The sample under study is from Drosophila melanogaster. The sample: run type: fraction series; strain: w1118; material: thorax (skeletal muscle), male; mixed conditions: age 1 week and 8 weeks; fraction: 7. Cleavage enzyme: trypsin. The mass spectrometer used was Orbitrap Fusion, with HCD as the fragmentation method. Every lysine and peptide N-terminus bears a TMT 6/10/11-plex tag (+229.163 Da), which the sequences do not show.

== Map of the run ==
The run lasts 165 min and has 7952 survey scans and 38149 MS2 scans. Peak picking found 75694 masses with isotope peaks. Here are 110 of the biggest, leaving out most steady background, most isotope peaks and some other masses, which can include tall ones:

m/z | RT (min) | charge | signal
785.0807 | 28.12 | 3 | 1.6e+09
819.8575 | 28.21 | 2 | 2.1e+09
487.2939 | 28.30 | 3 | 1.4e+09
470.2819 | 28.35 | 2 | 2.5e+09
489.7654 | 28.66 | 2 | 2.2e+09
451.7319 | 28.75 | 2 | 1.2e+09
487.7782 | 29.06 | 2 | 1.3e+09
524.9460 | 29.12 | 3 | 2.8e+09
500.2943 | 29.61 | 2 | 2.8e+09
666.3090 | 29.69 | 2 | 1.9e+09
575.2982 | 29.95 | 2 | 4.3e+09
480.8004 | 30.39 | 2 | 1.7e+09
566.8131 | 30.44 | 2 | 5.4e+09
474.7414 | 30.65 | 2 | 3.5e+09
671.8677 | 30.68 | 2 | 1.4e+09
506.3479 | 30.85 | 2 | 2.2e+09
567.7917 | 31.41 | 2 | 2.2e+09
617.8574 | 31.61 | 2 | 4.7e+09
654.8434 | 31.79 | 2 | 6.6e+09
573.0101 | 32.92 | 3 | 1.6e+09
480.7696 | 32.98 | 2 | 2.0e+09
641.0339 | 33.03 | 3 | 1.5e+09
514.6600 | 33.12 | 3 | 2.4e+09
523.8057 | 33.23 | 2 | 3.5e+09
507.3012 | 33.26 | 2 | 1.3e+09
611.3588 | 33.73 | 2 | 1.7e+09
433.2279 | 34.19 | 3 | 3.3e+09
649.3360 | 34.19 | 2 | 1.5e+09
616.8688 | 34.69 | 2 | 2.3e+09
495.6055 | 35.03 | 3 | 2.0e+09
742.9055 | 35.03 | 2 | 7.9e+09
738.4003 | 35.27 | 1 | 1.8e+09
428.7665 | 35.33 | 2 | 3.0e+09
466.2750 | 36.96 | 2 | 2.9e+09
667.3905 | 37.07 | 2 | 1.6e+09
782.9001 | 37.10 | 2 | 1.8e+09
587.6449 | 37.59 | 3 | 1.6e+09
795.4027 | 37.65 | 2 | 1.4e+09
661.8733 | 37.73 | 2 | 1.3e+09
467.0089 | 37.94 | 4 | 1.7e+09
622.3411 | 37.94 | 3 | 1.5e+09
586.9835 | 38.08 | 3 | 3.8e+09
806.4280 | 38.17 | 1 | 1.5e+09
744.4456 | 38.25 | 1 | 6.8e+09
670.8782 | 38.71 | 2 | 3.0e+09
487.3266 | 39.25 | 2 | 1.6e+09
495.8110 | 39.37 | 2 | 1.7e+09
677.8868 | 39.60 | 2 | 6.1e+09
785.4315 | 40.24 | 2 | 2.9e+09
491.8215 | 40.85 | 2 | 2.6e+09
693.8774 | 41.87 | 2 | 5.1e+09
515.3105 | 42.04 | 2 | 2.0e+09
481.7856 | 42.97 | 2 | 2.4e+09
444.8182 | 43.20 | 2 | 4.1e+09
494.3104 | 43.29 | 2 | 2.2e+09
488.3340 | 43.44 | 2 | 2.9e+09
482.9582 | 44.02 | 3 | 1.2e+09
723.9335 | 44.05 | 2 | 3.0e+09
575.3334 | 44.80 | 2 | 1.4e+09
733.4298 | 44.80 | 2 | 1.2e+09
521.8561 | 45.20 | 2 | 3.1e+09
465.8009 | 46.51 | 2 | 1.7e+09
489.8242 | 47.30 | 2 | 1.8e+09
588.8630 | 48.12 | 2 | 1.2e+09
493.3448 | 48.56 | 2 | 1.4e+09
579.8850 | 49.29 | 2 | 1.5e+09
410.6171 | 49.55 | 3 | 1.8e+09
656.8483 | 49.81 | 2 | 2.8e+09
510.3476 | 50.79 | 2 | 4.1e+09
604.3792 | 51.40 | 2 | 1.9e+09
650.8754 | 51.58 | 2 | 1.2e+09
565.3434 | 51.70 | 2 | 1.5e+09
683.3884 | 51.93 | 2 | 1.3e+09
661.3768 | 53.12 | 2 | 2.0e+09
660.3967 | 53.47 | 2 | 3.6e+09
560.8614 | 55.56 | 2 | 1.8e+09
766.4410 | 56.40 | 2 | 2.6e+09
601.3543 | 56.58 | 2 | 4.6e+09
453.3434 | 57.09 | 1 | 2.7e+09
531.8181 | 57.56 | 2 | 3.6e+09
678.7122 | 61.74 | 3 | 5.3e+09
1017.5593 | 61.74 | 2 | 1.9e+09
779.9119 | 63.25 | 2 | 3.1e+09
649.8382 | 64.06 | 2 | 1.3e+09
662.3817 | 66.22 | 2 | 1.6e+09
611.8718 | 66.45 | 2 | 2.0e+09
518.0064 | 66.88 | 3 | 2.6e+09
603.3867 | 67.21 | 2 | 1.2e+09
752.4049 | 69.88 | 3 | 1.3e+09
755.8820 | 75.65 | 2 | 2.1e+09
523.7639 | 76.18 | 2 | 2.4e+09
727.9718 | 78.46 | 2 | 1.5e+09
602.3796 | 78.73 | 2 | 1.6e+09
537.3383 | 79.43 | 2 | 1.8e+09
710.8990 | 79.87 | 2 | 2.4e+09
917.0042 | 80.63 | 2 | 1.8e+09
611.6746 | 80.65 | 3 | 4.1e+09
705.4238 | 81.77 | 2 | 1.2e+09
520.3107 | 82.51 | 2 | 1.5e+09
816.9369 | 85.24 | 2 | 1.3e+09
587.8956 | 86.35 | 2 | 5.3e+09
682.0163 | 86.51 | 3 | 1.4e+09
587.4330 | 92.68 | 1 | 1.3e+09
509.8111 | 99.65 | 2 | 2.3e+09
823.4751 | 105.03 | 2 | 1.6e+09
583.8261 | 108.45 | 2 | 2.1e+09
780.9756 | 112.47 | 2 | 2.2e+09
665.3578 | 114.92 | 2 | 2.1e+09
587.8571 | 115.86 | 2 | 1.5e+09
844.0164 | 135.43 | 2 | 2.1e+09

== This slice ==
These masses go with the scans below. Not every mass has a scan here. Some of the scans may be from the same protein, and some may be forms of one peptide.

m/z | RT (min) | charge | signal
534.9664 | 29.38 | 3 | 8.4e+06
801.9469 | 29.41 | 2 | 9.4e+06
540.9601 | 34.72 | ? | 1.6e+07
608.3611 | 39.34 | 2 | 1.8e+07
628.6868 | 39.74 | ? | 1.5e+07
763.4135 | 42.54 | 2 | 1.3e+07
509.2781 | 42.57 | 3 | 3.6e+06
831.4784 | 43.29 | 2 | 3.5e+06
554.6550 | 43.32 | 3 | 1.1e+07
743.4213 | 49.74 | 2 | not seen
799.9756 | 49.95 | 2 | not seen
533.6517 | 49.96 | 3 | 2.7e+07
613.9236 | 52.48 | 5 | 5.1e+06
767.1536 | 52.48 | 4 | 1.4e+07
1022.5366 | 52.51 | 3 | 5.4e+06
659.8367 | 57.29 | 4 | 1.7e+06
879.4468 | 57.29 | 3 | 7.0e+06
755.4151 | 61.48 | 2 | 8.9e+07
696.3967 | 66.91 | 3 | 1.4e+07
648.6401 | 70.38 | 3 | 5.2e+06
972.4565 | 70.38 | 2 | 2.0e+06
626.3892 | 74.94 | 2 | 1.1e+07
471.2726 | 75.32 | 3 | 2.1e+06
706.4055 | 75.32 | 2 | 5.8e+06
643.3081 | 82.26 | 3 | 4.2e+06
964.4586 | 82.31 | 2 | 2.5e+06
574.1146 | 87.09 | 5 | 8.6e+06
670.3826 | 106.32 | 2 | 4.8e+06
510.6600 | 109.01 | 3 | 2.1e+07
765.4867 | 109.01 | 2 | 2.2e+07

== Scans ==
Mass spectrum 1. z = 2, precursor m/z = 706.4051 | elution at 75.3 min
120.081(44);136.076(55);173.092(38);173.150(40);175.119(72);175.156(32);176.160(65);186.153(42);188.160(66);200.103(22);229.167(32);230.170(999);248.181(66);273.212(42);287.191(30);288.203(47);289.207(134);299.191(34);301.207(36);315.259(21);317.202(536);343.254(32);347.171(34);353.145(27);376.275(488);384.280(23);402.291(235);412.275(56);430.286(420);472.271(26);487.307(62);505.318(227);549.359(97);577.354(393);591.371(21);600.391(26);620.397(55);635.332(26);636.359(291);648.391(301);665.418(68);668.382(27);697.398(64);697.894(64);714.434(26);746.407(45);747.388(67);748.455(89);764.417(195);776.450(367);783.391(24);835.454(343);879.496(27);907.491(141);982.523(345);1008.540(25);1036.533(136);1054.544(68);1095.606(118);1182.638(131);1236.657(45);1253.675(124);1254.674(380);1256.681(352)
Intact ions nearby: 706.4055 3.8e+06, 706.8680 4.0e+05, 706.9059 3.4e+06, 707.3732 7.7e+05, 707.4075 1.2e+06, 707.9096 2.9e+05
Ranked matches: {"SIFAQMEK": "99%"}
Protein: Ubiquitin carboxyl-terminal hydrolase (Usp14, Q9VKZ8)
Assigned peaks: whole tag (230.170); b1 (317.202); y1 (376.275); b2 (430.286); b3 (577.354); b5 (776.450); y6 (982.523); y5 (835.454); b4 (648.391); y3 (636.359); a2 (402.291); y2 (505.318); y4 (764.417); b6 (907.491); b7 (1036.533); a1 (289.207); y7 (1095.606); a3 (549.359); a5 (748.455); y4-NH3 (747.388); prec-NH3^2 (697.894); prec-H2O^2 (697.398); y2-H2O (487.307); b2-H2O (412.275); a4 (620.397); y4-H2O (746.407); immonium F (120.081); int. FAQ (347.171); a6 (879.496); a7 (1008.540); int. AQ (200.103)

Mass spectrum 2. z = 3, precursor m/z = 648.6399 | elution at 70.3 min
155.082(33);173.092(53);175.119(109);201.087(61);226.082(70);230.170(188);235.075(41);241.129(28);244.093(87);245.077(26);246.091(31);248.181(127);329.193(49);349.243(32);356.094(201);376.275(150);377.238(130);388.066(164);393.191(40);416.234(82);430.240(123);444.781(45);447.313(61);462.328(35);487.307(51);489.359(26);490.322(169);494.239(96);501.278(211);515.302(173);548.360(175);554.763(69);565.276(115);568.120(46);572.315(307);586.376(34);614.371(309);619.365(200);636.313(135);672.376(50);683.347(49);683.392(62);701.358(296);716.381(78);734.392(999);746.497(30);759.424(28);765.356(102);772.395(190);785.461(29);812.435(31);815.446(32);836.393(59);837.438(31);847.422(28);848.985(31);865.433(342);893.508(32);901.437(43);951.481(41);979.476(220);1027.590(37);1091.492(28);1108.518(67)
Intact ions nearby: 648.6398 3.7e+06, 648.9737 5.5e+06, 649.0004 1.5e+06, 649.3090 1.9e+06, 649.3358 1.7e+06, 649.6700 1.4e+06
Ranked matches: {"FIEDMNEAEAATAM(ox)R": "99%"}
Protein: Ubiquitin carboxyl-terminal hydrolase (Usp14, Q9VKZ8)
Assigned peaks: b4 (734.392); b5 (865.433); y6-CH4SO (572.315); y7-CH4SO (701.358); b6 (979.476); y5-CH4SO (501.278); b3 (619.365); y8-CH4SO (772.395); whole tag (230.170); b2 (490.322); y6 (636.313); b1 (377.238); y4-CH4SO (430.240); y5 (565.276); y1 (175.119); y7 (765.356); y4 (494.239); int. NE (244.093); b4-H2O (716.381); int. NE-H2O (226.082); b7 (1108.518); int. EA (201.087); y8 (836.393); int. AT (173.092); y3-CH4SO (329.193); y9-CH4SO (901.437); a6 (951.481); y3 (393.191); a2 (462.328); int. AT-H2O (155.082); a1 (349.243); int. MN (246.091); a5 (837.438); b7-NH3 (1091.492); b5-H2O (847.422); int. ED (245.077)

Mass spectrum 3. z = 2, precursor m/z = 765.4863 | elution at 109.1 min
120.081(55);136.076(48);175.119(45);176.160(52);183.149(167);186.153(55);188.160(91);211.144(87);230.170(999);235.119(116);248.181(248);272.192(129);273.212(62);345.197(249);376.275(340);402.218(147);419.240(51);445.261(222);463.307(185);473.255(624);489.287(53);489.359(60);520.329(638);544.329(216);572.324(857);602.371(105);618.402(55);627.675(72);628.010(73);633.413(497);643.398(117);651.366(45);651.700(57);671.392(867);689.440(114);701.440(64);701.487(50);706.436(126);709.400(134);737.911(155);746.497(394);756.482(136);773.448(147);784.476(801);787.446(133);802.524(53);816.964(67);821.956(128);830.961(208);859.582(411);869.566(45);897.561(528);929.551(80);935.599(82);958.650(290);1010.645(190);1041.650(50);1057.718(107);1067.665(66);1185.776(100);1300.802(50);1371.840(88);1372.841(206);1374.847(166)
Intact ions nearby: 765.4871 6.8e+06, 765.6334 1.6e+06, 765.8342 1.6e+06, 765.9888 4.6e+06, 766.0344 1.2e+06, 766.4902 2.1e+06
Ranked matches: {"DGAVVLLLGSK": "99%"}
Protein: Ubiquitin carboxyl-terminal hydrolase (Usp14, Q9VKZ8)
Assigned peaks: whole tag (230.170); b5 (671.392); b4 (572.324); b6 (784.476); y3 (520.329); b3 (473.255); b7 (897.561); y4 (633.413); y6 (859.582); y5 (746.497); y1 (376.275); y7 (958.650); b1 (345.197); a3 (445.261); a4 (544.329); b8 (1010.645); y2 (463.307); b2 (402.218); prec-H2O^2 (756.482); a5 (643.398); y8 (1057.718); y10 (1185.776); b9 (1067.665); a7 (869.566)

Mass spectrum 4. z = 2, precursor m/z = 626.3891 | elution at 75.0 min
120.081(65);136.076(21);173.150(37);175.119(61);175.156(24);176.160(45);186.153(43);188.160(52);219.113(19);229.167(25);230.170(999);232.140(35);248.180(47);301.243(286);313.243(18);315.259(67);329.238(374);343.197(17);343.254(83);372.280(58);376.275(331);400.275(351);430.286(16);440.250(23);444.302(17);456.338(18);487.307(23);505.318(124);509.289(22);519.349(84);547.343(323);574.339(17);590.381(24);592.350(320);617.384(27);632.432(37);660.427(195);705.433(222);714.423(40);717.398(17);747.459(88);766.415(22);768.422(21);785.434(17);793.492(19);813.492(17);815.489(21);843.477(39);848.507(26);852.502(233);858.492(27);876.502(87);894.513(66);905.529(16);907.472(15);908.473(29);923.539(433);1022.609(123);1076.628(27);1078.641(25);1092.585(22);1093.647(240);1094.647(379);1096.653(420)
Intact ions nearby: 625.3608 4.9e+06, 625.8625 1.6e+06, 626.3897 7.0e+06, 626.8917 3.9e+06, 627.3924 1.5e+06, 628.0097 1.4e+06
Ranked matches: {"VAFLSEK": "99%"}
Protein: Protein purity of essence (poe, Q9VLT5)
Assigned peaks: whole tag (230.170); y6 (923.539); b1 (329.238); b2 (400.275); y1 (376.275); b3 (547.343); y3 (592.350); a1 (301.243); y5 (852.502); y4 (705.433); b4 (660.427); y2 (505.318); b5 (747.459); b6 (876.502); a3 (519.349); immonium F (120.081); a2 (372.280); a4 (632.432); prec-H2O^2 (617.384); b6-H2O (858.492); a6 (848.507); y2-H2O (487.307); int. AF (219.113); y3-H2O (574.339); y6-H2O (905.529)

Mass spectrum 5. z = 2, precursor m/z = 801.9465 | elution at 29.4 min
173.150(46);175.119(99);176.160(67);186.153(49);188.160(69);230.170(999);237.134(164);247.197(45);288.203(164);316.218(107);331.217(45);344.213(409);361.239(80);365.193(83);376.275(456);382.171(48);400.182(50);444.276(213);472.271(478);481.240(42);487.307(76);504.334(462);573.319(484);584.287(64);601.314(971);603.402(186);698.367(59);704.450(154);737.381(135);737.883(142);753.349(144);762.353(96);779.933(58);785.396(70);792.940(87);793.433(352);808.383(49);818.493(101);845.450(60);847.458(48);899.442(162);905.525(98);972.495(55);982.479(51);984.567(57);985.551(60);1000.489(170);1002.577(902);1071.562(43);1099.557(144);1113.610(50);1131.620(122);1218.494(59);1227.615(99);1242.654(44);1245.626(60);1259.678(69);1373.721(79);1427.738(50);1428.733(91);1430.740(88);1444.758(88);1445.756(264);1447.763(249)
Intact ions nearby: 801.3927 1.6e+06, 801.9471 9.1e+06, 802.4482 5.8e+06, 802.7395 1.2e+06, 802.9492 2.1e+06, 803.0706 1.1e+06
Ranked matches: {"NQEPSNTVQK": "99%"}
Protein: Ubiquitin carboxyl-terminal hydrolase (Usp14, Q9VKZ8)
Assigned peaks: whole tag (230.170); b3 (601.314); y7 (1002.577); a3 (573.319); b2 (472.271); y2 (504.334); y1 (376.275); b1 (344.213); prec-NH3^2 (793.433); a2 (444.276); y3 (603.402); b7 (1000.489); b6 (899.442); y4 (704.450); b8 (1099.557); y8 (1131.620); a1 (316.218); y5 (818.493); b9 (1227.615); y6 (905.525); prec-H2O^2 (792.940); y2-NH3 (487.307); b5 (785.396); y9 (1259.678); b3-NH3 (584.287); y7-NH3 (985.551); b4 (698.367); y7-H2O (984.567); a7 (972.495); b7-H2O (982.479); int. PSNT (400.182); y8-H2O (1113.610); y9-NH3 (1242.654); a8 (1071.562)

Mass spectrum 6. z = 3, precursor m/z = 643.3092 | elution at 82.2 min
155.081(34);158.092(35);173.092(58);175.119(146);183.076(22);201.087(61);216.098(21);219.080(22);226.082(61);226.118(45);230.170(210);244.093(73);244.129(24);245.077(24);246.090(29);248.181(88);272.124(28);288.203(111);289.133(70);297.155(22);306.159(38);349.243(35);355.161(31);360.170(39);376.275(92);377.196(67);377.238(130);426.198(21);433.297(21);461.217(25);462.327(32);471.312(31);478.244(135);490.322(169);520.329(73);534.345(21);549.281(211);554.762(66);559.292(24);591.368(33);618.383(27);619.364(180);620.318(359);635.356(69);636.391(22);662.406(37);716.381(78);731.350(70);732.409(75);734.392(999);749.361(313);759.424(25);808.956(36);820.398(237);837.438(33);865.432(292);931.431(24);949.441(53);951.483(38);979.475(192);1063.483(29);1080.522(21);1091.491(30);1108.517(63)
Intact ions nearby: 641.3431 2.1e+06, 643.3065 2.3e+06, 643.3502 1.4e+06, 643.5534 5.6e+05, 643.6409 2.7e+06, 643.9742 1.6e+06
Compared with scan 2, this peptide measures about 15.99 Da lighter. Recurring here: scan 2's b1, b2, b3, b4, b5, b6, b7 and y1. Shifted by that mass: that scan's y3 to 377.196, y4 to 478.244, y5 to 549.281, y6 to 620.318, y7 to 749.361.
Ranked matches: {"FIEDMNEAEAATAMR": "99%"}
Protein: Ubiquitin carboxyl-terminal hydrolase (Usp14, Q9VKZ8)
Assigned peaks: b4 (734.392); y6 (620.318); y7 (749.361); b5 (865.432); y8 (820.398); y5 (549.281); whole tag (230.170); b6 (979.475); b3 (619.364); b2 (490.322); y1 (175.119); y4 (478.244); b1 (377.238); b4-H2O (716.381); int. NE (244.093); y7-H2O (731.350); y2-NH3 (289.133); y3 (377.196); b7 (1108.517); int. NE-H2O (226.082); int. EA (201.087); int. AT (173.092); y9 (949.441); int. AAT-H2O (226.118); y3-NH3 (360.170); y2 (306.159); a6 (951.483); a1 (349.243); y1-NH3 (158.092); int. AT-H2O (155.081); a5 (837.438); a3 (591.368); a2 (462.327); b7-NH3 (1091.491); int. MN (246.090); y10 (1063.483); int. AEA (272.124); y4-NH3 (461.217); y9-H2O (931.431); int. ED (245.077); int. AAT (244.129); int. EA-H2O (183.076); a7 (1080.522); int. NE-CO (216.098)

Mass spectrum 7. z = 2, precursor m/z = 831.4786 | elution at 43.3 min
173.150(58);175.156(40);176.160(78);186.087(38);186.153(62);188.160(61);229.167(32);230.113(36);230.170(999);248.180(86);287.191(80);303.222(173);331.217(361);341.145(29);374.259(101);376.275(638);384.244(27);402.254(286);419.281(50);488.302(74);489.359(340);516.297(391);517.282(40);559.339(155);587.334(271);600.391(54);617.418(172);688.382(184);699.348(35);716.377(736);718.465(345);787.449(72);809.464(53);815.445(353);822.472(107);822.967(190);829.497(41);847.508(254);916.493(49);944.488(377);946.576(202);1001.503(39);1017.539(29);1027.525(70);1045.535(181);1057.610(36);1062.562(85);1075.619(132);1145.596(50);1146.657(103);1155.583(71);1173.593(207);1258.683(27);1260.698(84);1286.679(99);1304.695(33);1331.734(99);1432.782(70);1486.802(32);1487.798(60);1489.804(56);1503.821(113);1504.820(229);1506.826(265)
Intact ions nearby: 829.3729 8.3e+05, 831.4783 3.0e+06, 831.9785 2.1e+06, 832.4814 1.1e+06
Ranked matches: {"TANAEVETQLK": "99%"}
Protein: Protein purity of essence (poe, Q9VLT5)
Assigned peaks: whole tag (230.170); b5 (716.377); y1 (376.275); b3 (516.297); b7 (944.488); b1 (331.217); b6 (815.445); y4 (718.465); y2 (489.359); b2 (402.254); b4 (587.334); y5 (847.508); b9 (1173.593); y6 (946.576); prec-NH3^2 (822.967); a5 (688.382); b8 (1045.535); a1 (303.222); y3 (617.418); a4 (559.339); y7 (1075.619); prec-H2O^2 (822.472); y8 (1146.657); a2 (374.259); y10 (1331.734); b10 (1286.679); y9 (1260.698); a3 (488.302); a6 (787.449); b9-H2O (1155.583); b8-H2O (1027.525); y3-NH3 (600.391); a9 (1145.596); a7 (916.493); y5-H2O (829.497); int. AN (186.087); int. TQ (230.113); y7-H2O (1057.610); b5-NH3 (699.348); a8 (1017.539); b2-H2O (384.244); a10 (1258.683)

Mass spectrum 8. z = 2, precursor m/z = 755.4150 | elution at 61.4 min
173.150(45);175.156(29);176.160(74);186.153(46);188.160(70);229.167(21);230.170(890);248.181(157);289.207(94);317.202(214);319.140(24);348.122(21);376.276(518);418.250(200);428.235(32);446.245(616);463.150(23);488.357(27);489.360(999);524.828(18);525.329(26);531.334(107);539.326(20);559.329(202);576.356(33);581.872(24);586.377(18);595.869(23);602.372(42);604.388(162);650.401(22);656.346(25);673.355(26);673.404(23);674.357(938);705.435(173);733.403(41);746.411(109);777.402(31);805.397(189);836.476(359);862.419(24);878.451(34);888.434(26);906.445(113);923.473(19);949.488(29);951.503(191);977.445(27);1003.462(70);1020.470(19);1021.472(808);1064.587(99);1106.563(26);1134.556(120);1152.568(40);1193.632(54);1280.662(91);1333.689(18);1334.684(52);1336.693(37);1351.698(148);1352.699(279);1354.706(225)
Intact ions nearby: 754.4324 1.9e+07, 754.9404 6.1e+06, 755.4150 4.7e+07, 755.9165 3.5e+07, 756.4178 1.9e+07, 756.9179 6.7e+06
Ranked matches: {"SEIDMTDIK": "99%"}
Protein: Annexin B11 (AnxB11, Q9VXG4)
Assigned peaks: y2 (489.360); b4 (674.357); whole tag (230.170); b7 (1021.472); b2 (446.245); y1 (376.276); y5 (836.476); b1 (317.202); b3 (559.329); a2 (418.250); y6 (951.503); b5 (805.397); y4 (705.435); y3 (604.388); b8 (1134.556); b6 (906.445); prec-H2O^2 (746.411); a3 (531.334); y7 (1064.587); a1 (289.207); b7-H2O (1003.462); y8 (1193.632); a6 (878.451); b2-H2O (428.235); a5 (777.402); b6-H2O (888.434); a8 (1106.563); b4-H2O (656.346); int. DMTD (463.150); int. DMT (348.122); y3-H2O (586.377)

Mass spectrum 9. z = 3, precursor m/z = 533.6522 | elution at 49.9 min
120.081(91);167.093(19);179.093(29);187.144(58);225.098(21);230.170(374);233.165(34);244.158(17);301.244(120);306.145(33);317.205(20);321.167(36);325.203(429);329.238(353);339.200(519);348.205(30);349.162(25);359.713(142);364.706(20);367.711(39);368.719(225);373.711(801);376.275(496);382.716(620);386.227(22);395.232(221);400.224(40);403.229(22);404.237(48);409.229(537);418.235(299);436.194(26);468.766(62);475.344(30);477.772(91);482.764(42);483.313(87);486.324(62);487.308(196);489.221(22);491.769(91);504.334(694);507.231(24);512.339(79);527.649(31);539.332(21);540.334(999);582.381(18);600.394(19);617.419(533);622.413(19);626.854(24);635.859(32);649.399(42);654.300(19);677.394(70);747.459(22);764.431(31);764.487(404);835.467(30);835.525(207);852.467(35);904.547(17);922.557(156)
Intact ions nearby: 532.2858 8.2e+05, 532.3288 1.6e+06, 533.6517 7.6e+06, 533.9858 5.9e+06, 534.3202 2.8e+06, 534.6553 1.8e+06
Ranked matches: {"VPGGHSAFLQK": "99%"}
Protein: Endosulfine, isoform A (endos, Q9VUB8)
Assigned peaks: b4 (540.334); b6-H2O^2 (373.711); y2 (504.334); b6^2 (382.716); b7-H2O^2 (409.229); y3 (617.419); b5^2 (339.200); y1 (376.275); y4 (764.487); whole tag (230.170); b1 (329.238); b7^2 (418.235); y5 (835.525); y2-NH3 (487.308); y6 (922.557); a1 (301.244); immonium F (120.081); b8^2 (491.769); b3 (483.313); a4 (512.339); b5 (677.394); y2-H2O (486.324); b8-H2O^2 (482.764); a5 (649.399); int. SAF (306.145); y10^2 (635.859); b6 (764.431); prec-H2O^3 (527.649); b7 (835.467); int. PGGHS (436.194); int. PGGH (349.162); y10-H2O^2 (626.854); int. PGGHSA (507.231); y4-NH3 (747.459); int. HS (225.098); y3-NH3 (600.394); y6-H2O (904.547); y2-NH3^2 (244.158)

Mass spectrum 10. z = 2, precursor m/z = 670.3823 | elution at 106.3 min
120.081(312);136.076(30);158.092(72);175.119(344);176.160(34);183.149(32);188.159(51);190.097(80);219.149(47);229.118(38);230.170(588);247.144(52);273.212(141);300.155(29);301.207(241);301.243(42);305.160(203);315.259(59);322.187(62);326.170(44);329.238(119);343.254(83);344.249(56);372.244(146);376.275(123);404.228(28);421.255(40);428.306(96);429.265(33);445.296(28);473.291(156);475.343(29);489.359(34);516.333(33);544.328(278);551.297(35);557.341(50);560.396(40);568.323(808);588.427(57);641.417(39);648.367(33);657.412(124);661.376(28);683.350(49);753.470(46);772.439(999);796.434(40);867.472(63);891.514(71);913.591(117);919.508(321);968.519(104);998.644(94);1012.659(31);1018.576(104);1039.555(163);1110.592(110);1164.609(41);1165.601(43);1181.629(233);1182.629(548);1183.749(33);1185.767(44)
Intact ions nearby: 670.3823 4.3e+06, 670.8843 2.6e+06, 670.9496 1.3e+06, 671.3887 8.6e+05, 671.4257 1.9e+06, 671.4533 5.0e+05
Ranked matches: {"AATALDFVFR": "99%"}
Protein: Lipophorin receptor 1, isoform K (LpR1, A8JRD0)
Assigned peaks: b6 (772.439); y4 (568.323); whole tag (230.170); y1 (175.119); b7 (919.508); immonium F (120.081); b4 (544.328); b1 (301.207); y2-NH3 (305.160); y9 (1039.555); b3 (473.291); b2 (372.244); a1 (273.212); b5 (657.412); b8 (1018.576); y8 (968.519); y1-NH3 (158.092); a7 (891.514); y7 (867.472); y2 (322.187); a2 (344.249); int. FV (247.144); y5 (683.350); int. FV-CO (219.149); y6 (796.434); y3 (421.255); int. LD (229.118); y4-NH3 (551.297); a4 (516.333); int. ALD (300.155); prec-H2O^2 (661.376); a3 (445.296); y3-NH3 (404.228)

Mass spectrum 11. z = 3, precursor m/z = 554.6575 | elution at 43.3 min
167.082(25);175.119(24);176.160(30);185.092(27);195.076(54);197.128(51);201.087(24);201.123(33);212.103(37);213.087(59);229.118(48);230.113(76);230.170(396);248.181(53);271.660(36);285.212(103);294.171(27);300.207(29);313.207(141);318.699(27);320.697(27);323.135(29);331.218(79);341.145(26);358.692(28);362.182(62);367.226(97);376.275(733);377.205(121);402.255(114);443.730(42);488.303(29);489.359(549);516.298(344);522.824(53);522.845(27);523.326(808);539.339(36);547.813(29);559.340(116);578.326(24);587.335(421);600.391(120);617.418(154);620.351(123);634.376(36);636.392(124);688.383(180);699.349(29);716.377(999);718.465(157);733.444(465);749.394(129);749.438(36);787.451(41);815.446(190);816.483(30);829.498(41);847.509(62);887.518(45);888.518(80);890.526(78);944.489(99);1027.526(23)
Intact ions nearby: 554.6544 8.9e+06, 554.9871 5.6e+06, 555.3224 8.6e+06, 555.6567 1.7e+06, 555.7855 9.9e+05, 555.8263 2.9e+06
The same neutral mass as scan 7, in a different charge state and at about the same time. Shared peaks include that scan's b5, b6, b7, y1, y2, y3, y4 and y5.
Ranked matches: {"TANAEVETQLK": "90%"}
Protein: Protein purity of essence (poe, Q9VLT5)
Assigned peaks: b5 (716.377); y1 (376.275); y2 (489.359); b4 (587.335); whole tag (230.170); b3 (516.298); b6 (815.446); a5 (688.383); y4 (718.465); y3 (617.418); y3-NH3 (600.391); a4 (559.340); b2 (402.255); b7 (944.489); b1 (331.218); int. TQ (230.113); y5 (847.509); int. EV (229.118); y5-H2O (829.498); a6 (787.451); int. TQ-H2O (212.103); int. EV-CO (201.123); a3 (488.303); b5-NH3 (699.349); int. AE (201.087); b8-H2O (1027.526)

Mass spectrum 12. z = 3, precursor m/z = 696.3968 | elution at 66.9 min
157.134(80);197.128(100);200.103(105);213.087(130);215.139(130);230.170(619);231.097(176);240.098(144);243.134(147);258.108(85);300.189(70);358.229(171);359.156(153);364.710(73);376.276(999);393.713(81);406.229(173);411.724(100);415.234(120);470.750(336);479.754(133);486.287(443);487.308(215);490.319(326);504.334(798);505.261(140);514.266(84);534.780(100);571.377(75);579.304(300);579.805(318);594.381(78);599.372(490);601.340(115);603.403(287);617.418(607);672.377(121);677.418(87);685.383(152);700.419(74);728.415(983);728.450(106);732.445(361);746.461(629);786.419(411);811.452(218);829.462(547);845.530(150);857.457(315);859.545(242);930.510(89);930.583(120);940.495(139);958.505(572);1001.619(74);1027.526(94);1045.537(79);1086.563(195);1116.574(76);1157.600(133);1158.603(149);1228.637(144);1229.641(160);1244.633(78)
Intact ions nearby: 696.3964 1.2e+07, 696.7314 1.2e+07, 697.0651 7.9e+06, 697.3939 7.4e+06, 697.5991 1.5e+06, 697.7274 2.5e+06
Ranked matches: {"QQLETEQAAIELQK": "99%"}
Protein: Uncharacterized protein, isoform A (Dmel\CG13627, Q9VC50)
Assigned peaks: y1 (376.276); b4 (728.415); y2 (504.334); y4 (746.461); whole tag (230.170); y3 (617.418); b6 (958.505); b5 (829.462); b3 (599.372); b2 (486.287); y5 (859.545); b5-H2O (811.452); y2-NH3 (487.308); b7 (1086.563); int. ET (231.097); b1 (358.229); b9 isotope (1229.641); int. TEQ (359.156); b8 isotope (1158.603); int. LE (243.134); int. EQ-H2O (240.098); b9 (1228.637); b6-H2O (940.495); b8 (1157.600); int. ET-H2O (213.087); int. LE-CO (215.139); y6 (930.583); y4-H2O (728.450); int. QA (200.103); a6 (930.510); int. EQ (258.108); a3 (571.377); a4 (700.419); y7 (1001.619)

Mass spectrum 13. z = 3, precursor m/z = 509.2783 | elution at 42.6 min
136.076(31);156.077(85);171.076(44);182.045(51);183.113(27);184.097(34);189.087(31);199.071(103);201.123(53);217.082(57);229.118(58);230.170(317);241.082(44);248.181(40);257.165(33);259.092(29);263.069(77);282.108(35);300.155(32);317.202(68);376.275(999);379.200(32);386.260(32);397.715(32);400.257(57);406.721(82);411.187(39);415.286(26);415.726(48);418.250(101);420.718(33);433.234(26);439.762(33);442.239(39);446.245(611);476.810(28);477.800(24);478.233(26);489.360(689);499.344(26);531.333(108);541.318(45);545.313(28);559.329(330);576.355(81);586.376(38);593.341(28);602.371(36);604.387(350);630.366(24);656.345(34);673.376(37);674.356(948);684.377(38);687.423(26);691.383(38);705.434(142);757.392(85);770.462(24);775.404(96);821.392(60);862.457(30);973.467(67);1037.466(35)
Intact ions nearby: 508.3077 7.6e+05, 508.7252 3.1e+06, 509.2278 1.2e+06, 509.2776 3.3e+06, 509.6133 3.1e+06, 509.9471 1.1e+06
Relative to scan 8, this peptide measures about 16.00 Da heavier. Shared peaks include that scan's b1, b2, b3, b4, y1, y2, y3 and y4. Shifted by that mass: scan 8's b5 to 821.392, b7 to 1037.466.
Ranked matches: {"SEIDM(ox)TDIK": "99%"}
Protein: Annexin B11 (AnxB11, Q9VXG4)
Assigned peaks: y1 (376.275); b4 (674.356); y2 (489.360); b2 (446.245); y3 (604.387); b3 (559.329); whole tag (230.170); y4 (705.434); a3 (531.333); int. TD-H2O (199.071); a2 (418.250); b5-CH4SO (757.392); int. DM(ox) (263.069); b1 (317.202); b7-CH4SO (973.467); b5 (821.392); int. ID (229.118); int. TD (217.082); int. ID-CO (201.123); b3-H2O (541.318); y3-H2O (586.376); b7 (1037.466); b4-H2O (656.345); int. TD-CO (189.087); y4-H2O (687.423)

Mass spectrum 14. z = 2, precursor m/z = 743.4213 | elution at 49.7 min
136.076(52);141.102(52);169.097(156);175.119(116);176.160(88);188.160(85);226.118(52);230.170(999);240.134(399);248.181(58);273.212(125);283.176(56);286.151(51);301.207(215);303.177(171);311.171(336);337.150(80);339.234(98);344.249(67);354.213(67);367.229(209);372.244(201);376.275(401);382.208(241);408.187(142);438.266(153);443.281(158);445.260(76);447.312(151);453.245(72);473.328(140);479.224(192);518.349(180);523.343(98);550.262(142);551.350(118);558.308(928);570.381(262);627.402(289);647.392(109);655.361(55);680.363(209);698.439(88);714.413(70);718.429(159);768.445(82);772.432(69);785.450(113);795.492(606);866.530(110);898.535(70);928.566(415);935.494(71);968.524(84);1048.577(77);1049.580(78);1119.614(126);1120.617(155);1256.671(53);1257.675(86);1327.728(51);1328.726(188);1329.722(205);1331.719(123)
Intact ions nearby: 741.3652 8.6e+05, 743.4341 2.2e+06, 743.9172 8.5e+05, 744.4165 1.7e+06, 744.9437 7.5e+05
Ranked matches: {"HALYALVGEQR": "90%"}
Protein: Annexin B11 (AnxB11, Q9VXG4)
Assigned peaks: whole tag (230.170); b1 (367.229); y2 (303.177); y10 isotope (1120.617); b2 (438.266); y10 (1119.614); b3 (551.350); y1 (175.119); b5 (785.450); a1 (339.234); y9 isotope (1049.580); y9 (1048.577); y8 (935.494); b4 (714.413); b6 (898.535); y7 (772.432); immonium Y (136.076); y2-NH3 (286.151)

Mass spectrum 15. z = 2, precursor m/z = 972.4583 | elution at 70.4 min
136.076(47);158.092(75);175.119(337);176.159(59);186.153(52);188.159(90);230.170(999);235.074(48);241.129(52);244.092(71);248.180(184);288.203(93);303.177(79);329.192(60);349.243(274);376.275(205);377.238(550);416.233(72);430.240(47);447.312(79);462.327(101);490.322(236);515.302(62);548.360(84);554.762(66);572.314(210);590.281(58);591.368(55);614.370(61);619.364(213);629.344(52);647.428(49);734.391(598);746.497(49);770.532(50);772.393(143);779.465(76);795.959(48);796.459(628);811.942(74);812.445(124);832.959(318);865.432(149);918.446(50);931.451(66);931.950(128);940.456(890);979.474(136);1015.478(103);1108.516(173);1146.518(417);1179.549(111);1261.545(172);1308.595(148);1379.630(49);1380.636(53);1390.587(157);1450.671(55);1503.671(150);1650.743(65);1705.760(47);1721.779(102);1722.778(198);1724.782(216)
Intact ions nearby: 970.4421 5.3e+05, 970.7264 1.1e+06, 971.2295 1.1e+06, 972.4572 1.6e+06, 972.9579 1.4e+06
The same neutral mass as scan 2, in a different charge state and at about the same time. The peaks in common include scan 2's b1, b2, b3, b4, b5, b6, b7 and y1.
Ranked matches: {"FIEDMNEAEAATAM(ox)R": "99%"}
Protein: Ubiquitin carboxyl-terminal hydrolase (Usp14, Q9VKZ8)
Assigned peaks: whole tag (230.170); prec-CH4SO^2 (940.456); b4 (734.391); b1 (377.238); y11-CH4SO (1146.518); y1 (175.119); a1 (349.243); b2 (490.322); b3 (619.364); y6-CH4SO (572.314); b7 (1108.516); y12-CH4SO (1261.545); y13-CH4SO (1390.587); y14-CH4SO (1503.671); b5 (865.432); b9 (1308.595); y8-CH4SO (772.393); b6 (979.474); b8 (1179.549); y10-CH4SO (1015.478); a2 (462.327); y1-NH3 (158.092); y3-CH4SO (329.192); b11 (1450.671); a3 (591.368); b10 isotope (1380.636); b10 (1379.630); y4-CH4SO (430.240)

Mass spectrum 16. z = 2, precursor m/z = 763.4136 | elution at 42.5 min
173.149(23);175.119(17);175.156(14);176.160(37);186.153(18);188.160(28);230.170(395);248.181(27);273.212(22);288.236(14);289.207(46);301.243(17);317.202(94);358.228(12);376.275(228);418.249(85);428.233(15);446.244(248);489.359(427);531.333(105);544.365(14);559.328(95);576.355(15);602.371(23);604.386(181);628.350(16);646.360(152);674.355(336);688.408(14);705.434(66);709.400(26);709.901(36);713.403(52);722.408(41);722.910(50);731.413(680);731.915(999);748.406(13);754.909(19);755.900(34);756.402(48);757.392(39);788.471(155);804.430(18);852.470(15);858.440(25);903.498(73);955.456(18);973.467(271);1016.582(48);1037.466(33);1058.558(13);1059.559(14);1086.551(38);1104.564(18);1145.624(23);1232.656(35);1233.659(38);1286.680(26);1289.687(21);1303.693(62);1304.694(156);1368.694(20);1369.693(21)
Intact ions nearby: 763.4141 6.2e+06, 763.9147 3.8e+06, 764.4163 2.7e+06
The same neutral mass as scan 13, at another charge and at about the same time. The peaks in common include that scan's b2, b3, b4, b7, y1, y2, y3 and y4.
Ranked matches: {"SEIDM(ox)TDIK": "99%"}
Protein: Annexin B11 (AnxB11, Q9VXG4)
Assigned peaks: prec-CH4SO^2 isotope (731.915); prec-CH4SO^2 (731.413); y2 (489.359); whole tag (230.170); b4 (674.355); b7-CH4SO (973.467); b2 (446.244); y1 (376.275); y3 (604.386); y5-CH4SO (788.471); a4 (646.360); a3 (531.333); b3 (559.328); b1 (317.202); a2 (418.249); y6-CH4SO (903.498); y4 (705.434); y7-CH4SO (1016.582); a1 (289.207); b5-CH4SO (757.392); b8-CH4SO (1086.551); b7 (1037.466); b6-CH4SO (858.440); y8-CH4SO (1145.624); b2-H2O (428.233); y5 (852.470); y4-NH3 (688.408)

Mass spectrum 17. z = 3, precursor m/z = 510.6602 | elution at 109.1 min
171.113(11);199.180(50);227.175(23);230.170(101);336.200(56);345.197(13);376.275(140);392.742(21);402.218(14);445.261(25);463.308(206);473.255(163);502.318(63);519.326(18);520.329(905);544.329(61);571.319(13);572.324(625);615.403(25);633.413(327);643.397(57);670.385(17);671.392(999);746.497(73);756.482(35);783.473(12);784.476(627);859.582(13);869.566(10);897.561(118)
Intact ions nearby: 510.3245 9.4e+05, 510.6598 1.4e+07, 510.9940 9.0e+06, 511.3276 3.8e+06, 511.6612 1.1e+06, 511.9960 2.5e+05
The same neutral mass as scan 3, in a different charge state and at about the same time. Recurring here: scan 3's b6, b7, y1, y2, y3, y4, y5 and y6.
Ranked matches: {"DGAVVLLLGSK": "99%"}
Protein: Ubiquitin carboxyl-terminal hydrolase (Usp14, Q9VKZ8)
Assigned peaks: b5 (671.392); y3 (520.329); b6 (784.476); b4 (572.324); y4 (633.413); y2 (463.308); b3 (473.255); y1 (376.275); b7 (897.561); whole tag (230.170); y5 (746.497); y3-H2O (502.318); a4 (544.329); a5 (643.397); int. LL-CO (199.180); a6 (756.482); y4-H2O (615.403); a3 (445.261); int. LL (227.175); b2 (402.218); b1 (345.197); y6 (859.582); int. AV (171.113); a7 (869.566)

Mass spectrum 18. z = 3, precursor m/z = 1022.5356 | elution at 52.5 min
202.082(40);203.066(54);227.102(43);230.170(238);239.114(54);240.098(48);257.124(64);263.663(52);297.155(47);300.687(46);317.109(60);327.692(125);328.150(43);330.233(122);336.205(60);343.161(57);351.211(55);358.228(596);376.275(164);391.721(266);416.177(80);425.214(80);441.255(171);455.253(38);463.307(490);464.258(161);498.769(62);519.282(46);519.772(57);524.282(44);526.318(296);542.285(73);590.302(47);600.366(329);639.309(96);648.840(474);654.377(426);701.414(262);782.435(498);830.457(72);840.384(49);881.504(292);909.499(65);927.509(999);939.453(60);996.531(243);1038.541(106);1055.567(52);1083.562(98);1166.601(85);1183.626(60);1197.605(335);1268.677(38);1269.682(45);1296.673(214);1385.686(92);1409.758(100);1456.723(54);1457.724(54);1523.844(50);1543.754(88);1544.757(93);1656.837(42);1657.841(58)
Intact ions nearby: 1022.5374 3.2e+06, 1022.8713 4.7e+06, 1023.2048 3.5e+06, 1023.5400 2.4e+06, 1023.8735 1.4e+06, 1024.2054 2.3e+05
Ranked matches: {"QPAQQVDSNVILSASDQQPETHSK": "99%"}
Protein: IP07052p (CG15653, Q4V5K3)
Assigned peaks: y6 (927.509); b1 (358.228); b5 (782.435); y2 (463.307); b4 (654.377); b9 (1197.605); y3 (600.366); b3 (526.318); b6 (881.504); y4 (701.414); b7 (996.531); whole tag (230.170); b10 (1296.673); y1 (376.275); y6^2 (464.258); a1 (330.233); y7-NH3 (1038.541); b11 (1409.758); b8 (1083.562); int. PAQQVD (639.309); y12 isotope (1544.757); y10 (1385.686); y12 (1543.754); y8-NH3 (1166.601); int. VDSN (416.177); int. PAQQ (425.214); y5 (830.457); y6-H2O (909.499); int. QQ (257.124); int. DSN (317.109); y8 (1183.626); y13 isotope (1657.841); int. QVD (343.161); y7-NH3^2 (519.772); y4^2 (351.211); y11 isotope (1457.724); int. DS (203.066); int. TH (239.114); y11 (1456.723); y7 (1055.567); int. PAQ (297.155); y3^2 (300.687); y7-H2O^2 (519.282); a10 isotope (1269.682); int. PAQQV (524.282); int. PET (328.150); int. PE (227.102); y13 (1656.837); int. SN (202.082); y6-H2O^2 (455.253); a10 (1268.677)

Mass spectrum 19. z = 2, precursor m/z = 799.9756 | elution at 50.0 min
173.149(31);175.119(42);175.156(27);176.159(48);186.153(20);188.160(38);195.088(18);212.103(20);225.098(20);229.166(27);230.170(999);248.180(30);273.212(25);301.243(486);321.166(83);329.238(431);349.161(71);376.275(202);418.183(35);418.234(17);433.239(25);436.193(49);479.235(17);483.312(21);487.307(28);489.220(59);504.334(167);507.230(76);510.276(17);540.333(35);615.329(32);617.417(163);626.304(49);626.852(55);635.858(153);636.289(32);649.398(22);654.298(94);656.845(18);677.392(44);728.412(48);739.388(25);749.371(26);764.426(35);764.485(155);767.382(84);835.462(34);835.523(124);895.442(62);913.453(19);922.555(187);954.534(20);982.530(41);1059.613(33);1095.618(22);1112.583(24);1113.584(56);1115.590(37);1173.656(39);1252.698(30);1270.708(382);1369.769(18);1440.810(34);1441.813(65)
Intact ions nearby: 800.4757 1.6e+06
The same neutral mass as scan 9, in a different charge state and at about the same time. The peaks in common include scan 9's b7^2, y1, y2, y3, y4, y5, y6 and y10^2.
Ranked matches: {"VPGGHSAFLQK": "99%"}
Protein: Endosulfine, isoform A (endos, Q9VUB8)
Assigned peaks: whole tag (230.170); a1 (301.243); b1 (329.238); y10 (1270.708); y1 (376.275); y6 (922.555); y2 (504.334); y3 (617.417); y4 (764.485); y10^2 (635.858); y5 (835.523); int. PGGHSA (507.230); int. PGGH (349.161); y10-H2O^2 (626.852); int. PGGHS (436.193); b5 (677.392); b8 (982.530); y9 (1173.656); b4 (540.333); b6 (764.426); b7 (835.462); y7 (1059.613); y10-H2O (1252.698); y2-NH3 (487.307); b9 (1095.618); a5 (649.398); b3 (483.312); int. HS (225.098); a8 (954.534); int. PGG (212.103); int. GH (195.088); b7^2 (418.234)

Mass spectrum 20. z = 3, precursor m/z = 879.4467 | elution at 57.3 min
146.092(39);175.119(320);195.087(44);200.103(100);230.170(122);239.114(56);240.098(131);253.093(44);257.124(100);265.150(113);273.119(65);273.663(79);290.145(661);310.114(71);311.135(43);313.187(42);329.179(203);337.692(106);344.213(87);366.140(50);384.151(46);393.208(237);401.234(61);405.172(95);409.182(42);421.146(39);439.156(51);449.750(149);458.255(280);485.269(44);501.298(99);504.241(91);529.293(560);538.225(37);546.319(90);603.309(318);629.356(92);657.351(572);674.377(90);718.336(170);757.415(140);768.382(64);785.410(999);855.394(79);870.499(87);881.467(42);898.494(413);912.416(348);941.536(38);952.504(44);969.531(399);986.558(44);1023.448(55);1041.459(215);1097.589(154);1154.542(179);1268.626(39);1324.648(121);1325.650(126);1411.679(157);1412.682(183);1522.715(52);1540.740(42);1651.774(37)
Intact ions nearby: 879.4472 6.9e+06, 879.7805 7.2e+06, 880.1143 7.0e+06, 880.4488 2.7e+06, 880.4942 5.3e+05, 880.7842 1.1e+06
Ranked matches: {"NGGAQQLAQQSGLLEGHDVVDDR": "99%"}
Protein: Uncharacterized protein, isoform T (10737, B7YZL3)
Assigned peaks: b6 (785.410); y2 (290.145); b5 (657.351); b4 (529.293); b7 (898.494); b8 (969.531); y8 (912.416); y1 (175.119); y5 (603.309); b3 (458.255); y9 (1041.459); y13 isotope (1412.682); y10 (1154.542); y6 (718.336); y13 (1411.679); b9 (1097.589); a6 (757.415); y12 isotope (1325.650); whole tag (230.170); y12 (1324.648); int. AQ (200.103); int. QQ (257.124); a4 (501.298); y3 (405.172); a5 (629.356); y4 (504.241); b1 (344.213); a7 (870.499); y7 (855.394); int. GHD (310.114); y2-NH3 (273.119); b6-NH3 (768.382); b2 (401.234); y9-H2O (1023.448); y14-NH3 (1522.715); int. EGHD (439.156); b8-NH3 (952.504); int. HD (253.093); int. GH (195.087); int. QLA (313.187); int. GHDV (409.182); b7-NH3 (881.467); a8 (941.536)

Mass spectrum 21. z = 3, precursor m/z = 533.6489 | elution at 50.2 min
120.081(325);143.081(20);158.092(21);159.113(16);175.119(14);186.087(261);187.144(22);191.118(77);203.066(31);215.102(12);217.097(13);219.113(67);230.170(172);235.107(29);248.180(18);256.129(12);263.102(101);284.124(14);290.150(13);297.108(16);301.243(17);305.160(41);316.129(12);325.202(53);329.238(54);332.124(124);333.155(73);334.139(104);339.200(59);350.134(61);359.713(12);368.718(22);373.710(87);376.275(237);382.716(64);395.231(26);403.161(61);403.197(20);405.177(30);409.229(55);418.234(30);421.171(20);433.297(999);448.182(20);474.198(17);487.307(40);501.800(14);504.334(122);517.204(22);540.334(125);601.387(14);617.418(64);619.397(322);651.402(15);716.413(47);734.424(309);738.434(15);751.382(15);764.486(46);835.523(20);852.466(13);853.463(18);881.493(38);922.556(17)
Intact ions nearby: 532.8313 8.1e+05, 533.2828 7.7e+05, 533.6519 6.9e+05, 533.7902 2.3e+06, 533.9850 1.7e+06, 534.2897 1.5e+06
Same precursor as scan 9 and at about the same time. Shared peaks include that scan's b6^2, b7^2, y1, y2, y3, y4, y5 and y6.
Ranked matches: {"VPGGHSAFLQK": "90%"}
Protein: Endosulfine, isoform A (endos, Q9VUB8)
Assigned peaks: immonium F (120.081); y1 (376.275); whole tag (230.170); b4 (540.334); y2 (504.334); b6-H2O^2 (373.710); b6^2 (382.716); y3 (617.418); b5^2 (339.200); b7-H2O^2 (409.229); b1 (329.238); y4 (764.486); y2-NH3 (487.307); b7^2 (418.234); y5 (835.523); a1 (301.243); y6 (922.556)

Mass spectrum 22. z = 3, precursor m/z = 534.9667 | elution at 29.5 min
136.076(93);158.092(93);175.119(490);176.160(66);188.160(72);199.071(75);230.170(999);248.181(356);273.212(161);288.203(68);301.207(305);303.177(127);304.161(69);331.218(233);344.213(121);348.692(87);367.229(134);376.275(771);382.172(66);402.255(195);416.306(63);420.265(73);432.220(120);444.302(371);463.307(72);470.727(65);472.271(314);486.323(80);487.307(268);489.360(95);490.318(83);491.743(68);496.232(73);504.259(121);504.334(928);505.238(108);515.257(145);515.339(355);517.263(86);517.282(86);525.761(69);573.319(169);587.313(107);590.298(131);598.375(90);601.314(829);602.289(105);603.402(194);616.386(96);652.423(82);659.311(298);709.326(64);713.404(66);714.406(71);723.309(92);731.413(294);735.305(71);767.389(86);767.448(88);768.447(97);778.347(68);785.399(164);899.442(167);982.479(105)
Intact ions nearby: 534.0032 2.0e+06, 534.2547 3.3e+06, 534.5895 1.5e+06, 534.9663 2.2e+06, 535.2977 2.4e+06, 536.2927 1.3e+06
The same neutral mass as scan 5, at another charge and at about the same time. Recurring here: scan 5's b1, b2, b3, b5, b6, y1, y2 and y3.
Ranked matches: {"NQEPSNTVQK": "99%"}
Protein: Ubiquitin carboxyl-terminal hydrolase (Usp14, Q9VKZ8)
Assigned peaks: whole tag (230.170); y2 (504.334); b3 (601.314); y1 (376.275); b2 (472.271); y2-NH3 (487.307); y3 (603.402); a3 (573.319); b6 (899.442); b5 (785.399); b1 (344.213); b7-H2O (982.479); b5-H2O (767.389); y2-H2O (486.323)

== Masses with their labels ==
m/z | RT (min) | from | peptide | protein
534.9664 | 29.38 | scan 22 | NQEPSNTVQK | Usp14
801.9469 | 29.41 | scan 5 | NQEPSNTVQK | Usp14
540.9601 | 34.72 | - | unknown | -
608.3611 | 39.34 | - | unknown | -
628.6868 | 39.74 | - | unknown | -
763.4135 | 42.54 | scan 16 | SEIDM(ox)TDIK | AnxB11
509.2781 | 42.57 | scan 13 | SEIDM(ox)TDIK | AnxB11
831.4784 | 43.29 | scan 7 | TANAEVETQLK | poe
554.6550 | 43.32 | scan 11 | TANAEVETQLK | poe
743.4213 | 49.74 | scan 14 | HALYALVGEQR | AnxB11
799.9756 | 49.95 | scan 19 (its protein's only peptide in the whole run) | VPGGHSAFLQK | endos (rests on one peptide)
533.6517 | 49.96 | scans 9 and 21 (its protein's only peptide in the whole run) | VPGGHSAFLQK | endos (rests on one peptide)
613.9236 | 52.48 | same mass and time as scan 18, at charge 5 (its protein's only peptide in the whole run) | QPAQQVDSNVILSASDQQPETHSK | IP07052p (Q4V5K3) (rests on one peptide)
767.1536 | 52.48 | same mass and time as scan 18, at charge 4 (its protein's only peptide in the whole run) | QPAQQVDSNVILSASDQQPETHSK | IP07052p (Q4V5K3) (rests on one peptide)
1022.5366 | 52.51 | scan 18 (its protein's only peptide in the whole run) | QPAQQVDSNVILSASDQQPETHSK | IP07052p (Q4V5K3) (rests on one peptide)
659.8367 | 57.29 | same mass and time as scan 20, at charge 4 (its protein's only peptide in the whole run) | NGGAQQLAQQSGLLEGHDVVDDR | Uncharacterized protein, isoform T (B7YZL3) (rests on one peptide)
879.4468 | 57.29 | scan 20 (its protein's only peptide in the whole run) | NGGAQQLAQQSGLLEGHDVVDDR | Uncharacterized protein, isoform T (B7YZL3) (rests on one peptide)
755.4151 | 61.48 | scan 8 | SEIDMTDIK | AnxB11
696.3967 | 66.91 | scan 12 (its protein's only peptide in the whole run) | QQLETEQAAIELQK | Uncharacterized protein, isoform A (Q9VC50) (rests on one peptide)
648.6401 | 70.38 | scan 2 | FIEDMNEAEAATAM(ox)R | Usp14
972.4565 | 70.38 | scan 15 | FIEDMNEAEAATAM(ox)R | Usp14
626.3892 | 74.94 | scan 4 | VAFLSEK | poe
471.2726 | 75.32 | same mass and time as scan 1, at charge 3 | SIFAQMEK | Usp14
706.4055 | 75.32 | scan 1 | SIFAQMEK | Usp14
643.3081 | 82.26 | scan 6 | FIEDMNEAEAATAMR | Usp14
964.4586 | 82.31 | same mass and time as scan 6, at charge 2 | FIEDMNEAEAATAMR | Usp14
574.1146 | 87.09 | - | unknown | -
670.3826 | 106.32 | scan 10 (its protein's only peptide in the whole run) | AATALDFVFR | LpR1 (rests on one peptide)
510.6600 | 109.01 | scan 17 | DGAVVLLLGSK | Usp14
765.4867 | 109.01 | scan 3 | DGAVVLLLGSK | Usp14

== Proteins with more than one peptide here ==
- Scans 1, 2, 3, 5, 6, 15, 17 and 22: 4 peptides of Ubiquitin carboxyl-terminal hydrolase (Usp14, Q9VKZ8). These scans cover residues 64-74, 87-101, 155-162 and 215-224 of its 475 residues.
- Scans 4, 7 and 11: 2 peptides of Protein purity of essence (poe, Q9VLT5). These scans cover residues 1332-1342 and 4223-4229 of its 5322 residues.
- Scans 8, 13, 14 and 16: 2 peptides of Annexin B11 (AnxB11, Q9VXG4). These scans cover residues 466-474 and 499-509 of its 511 residues.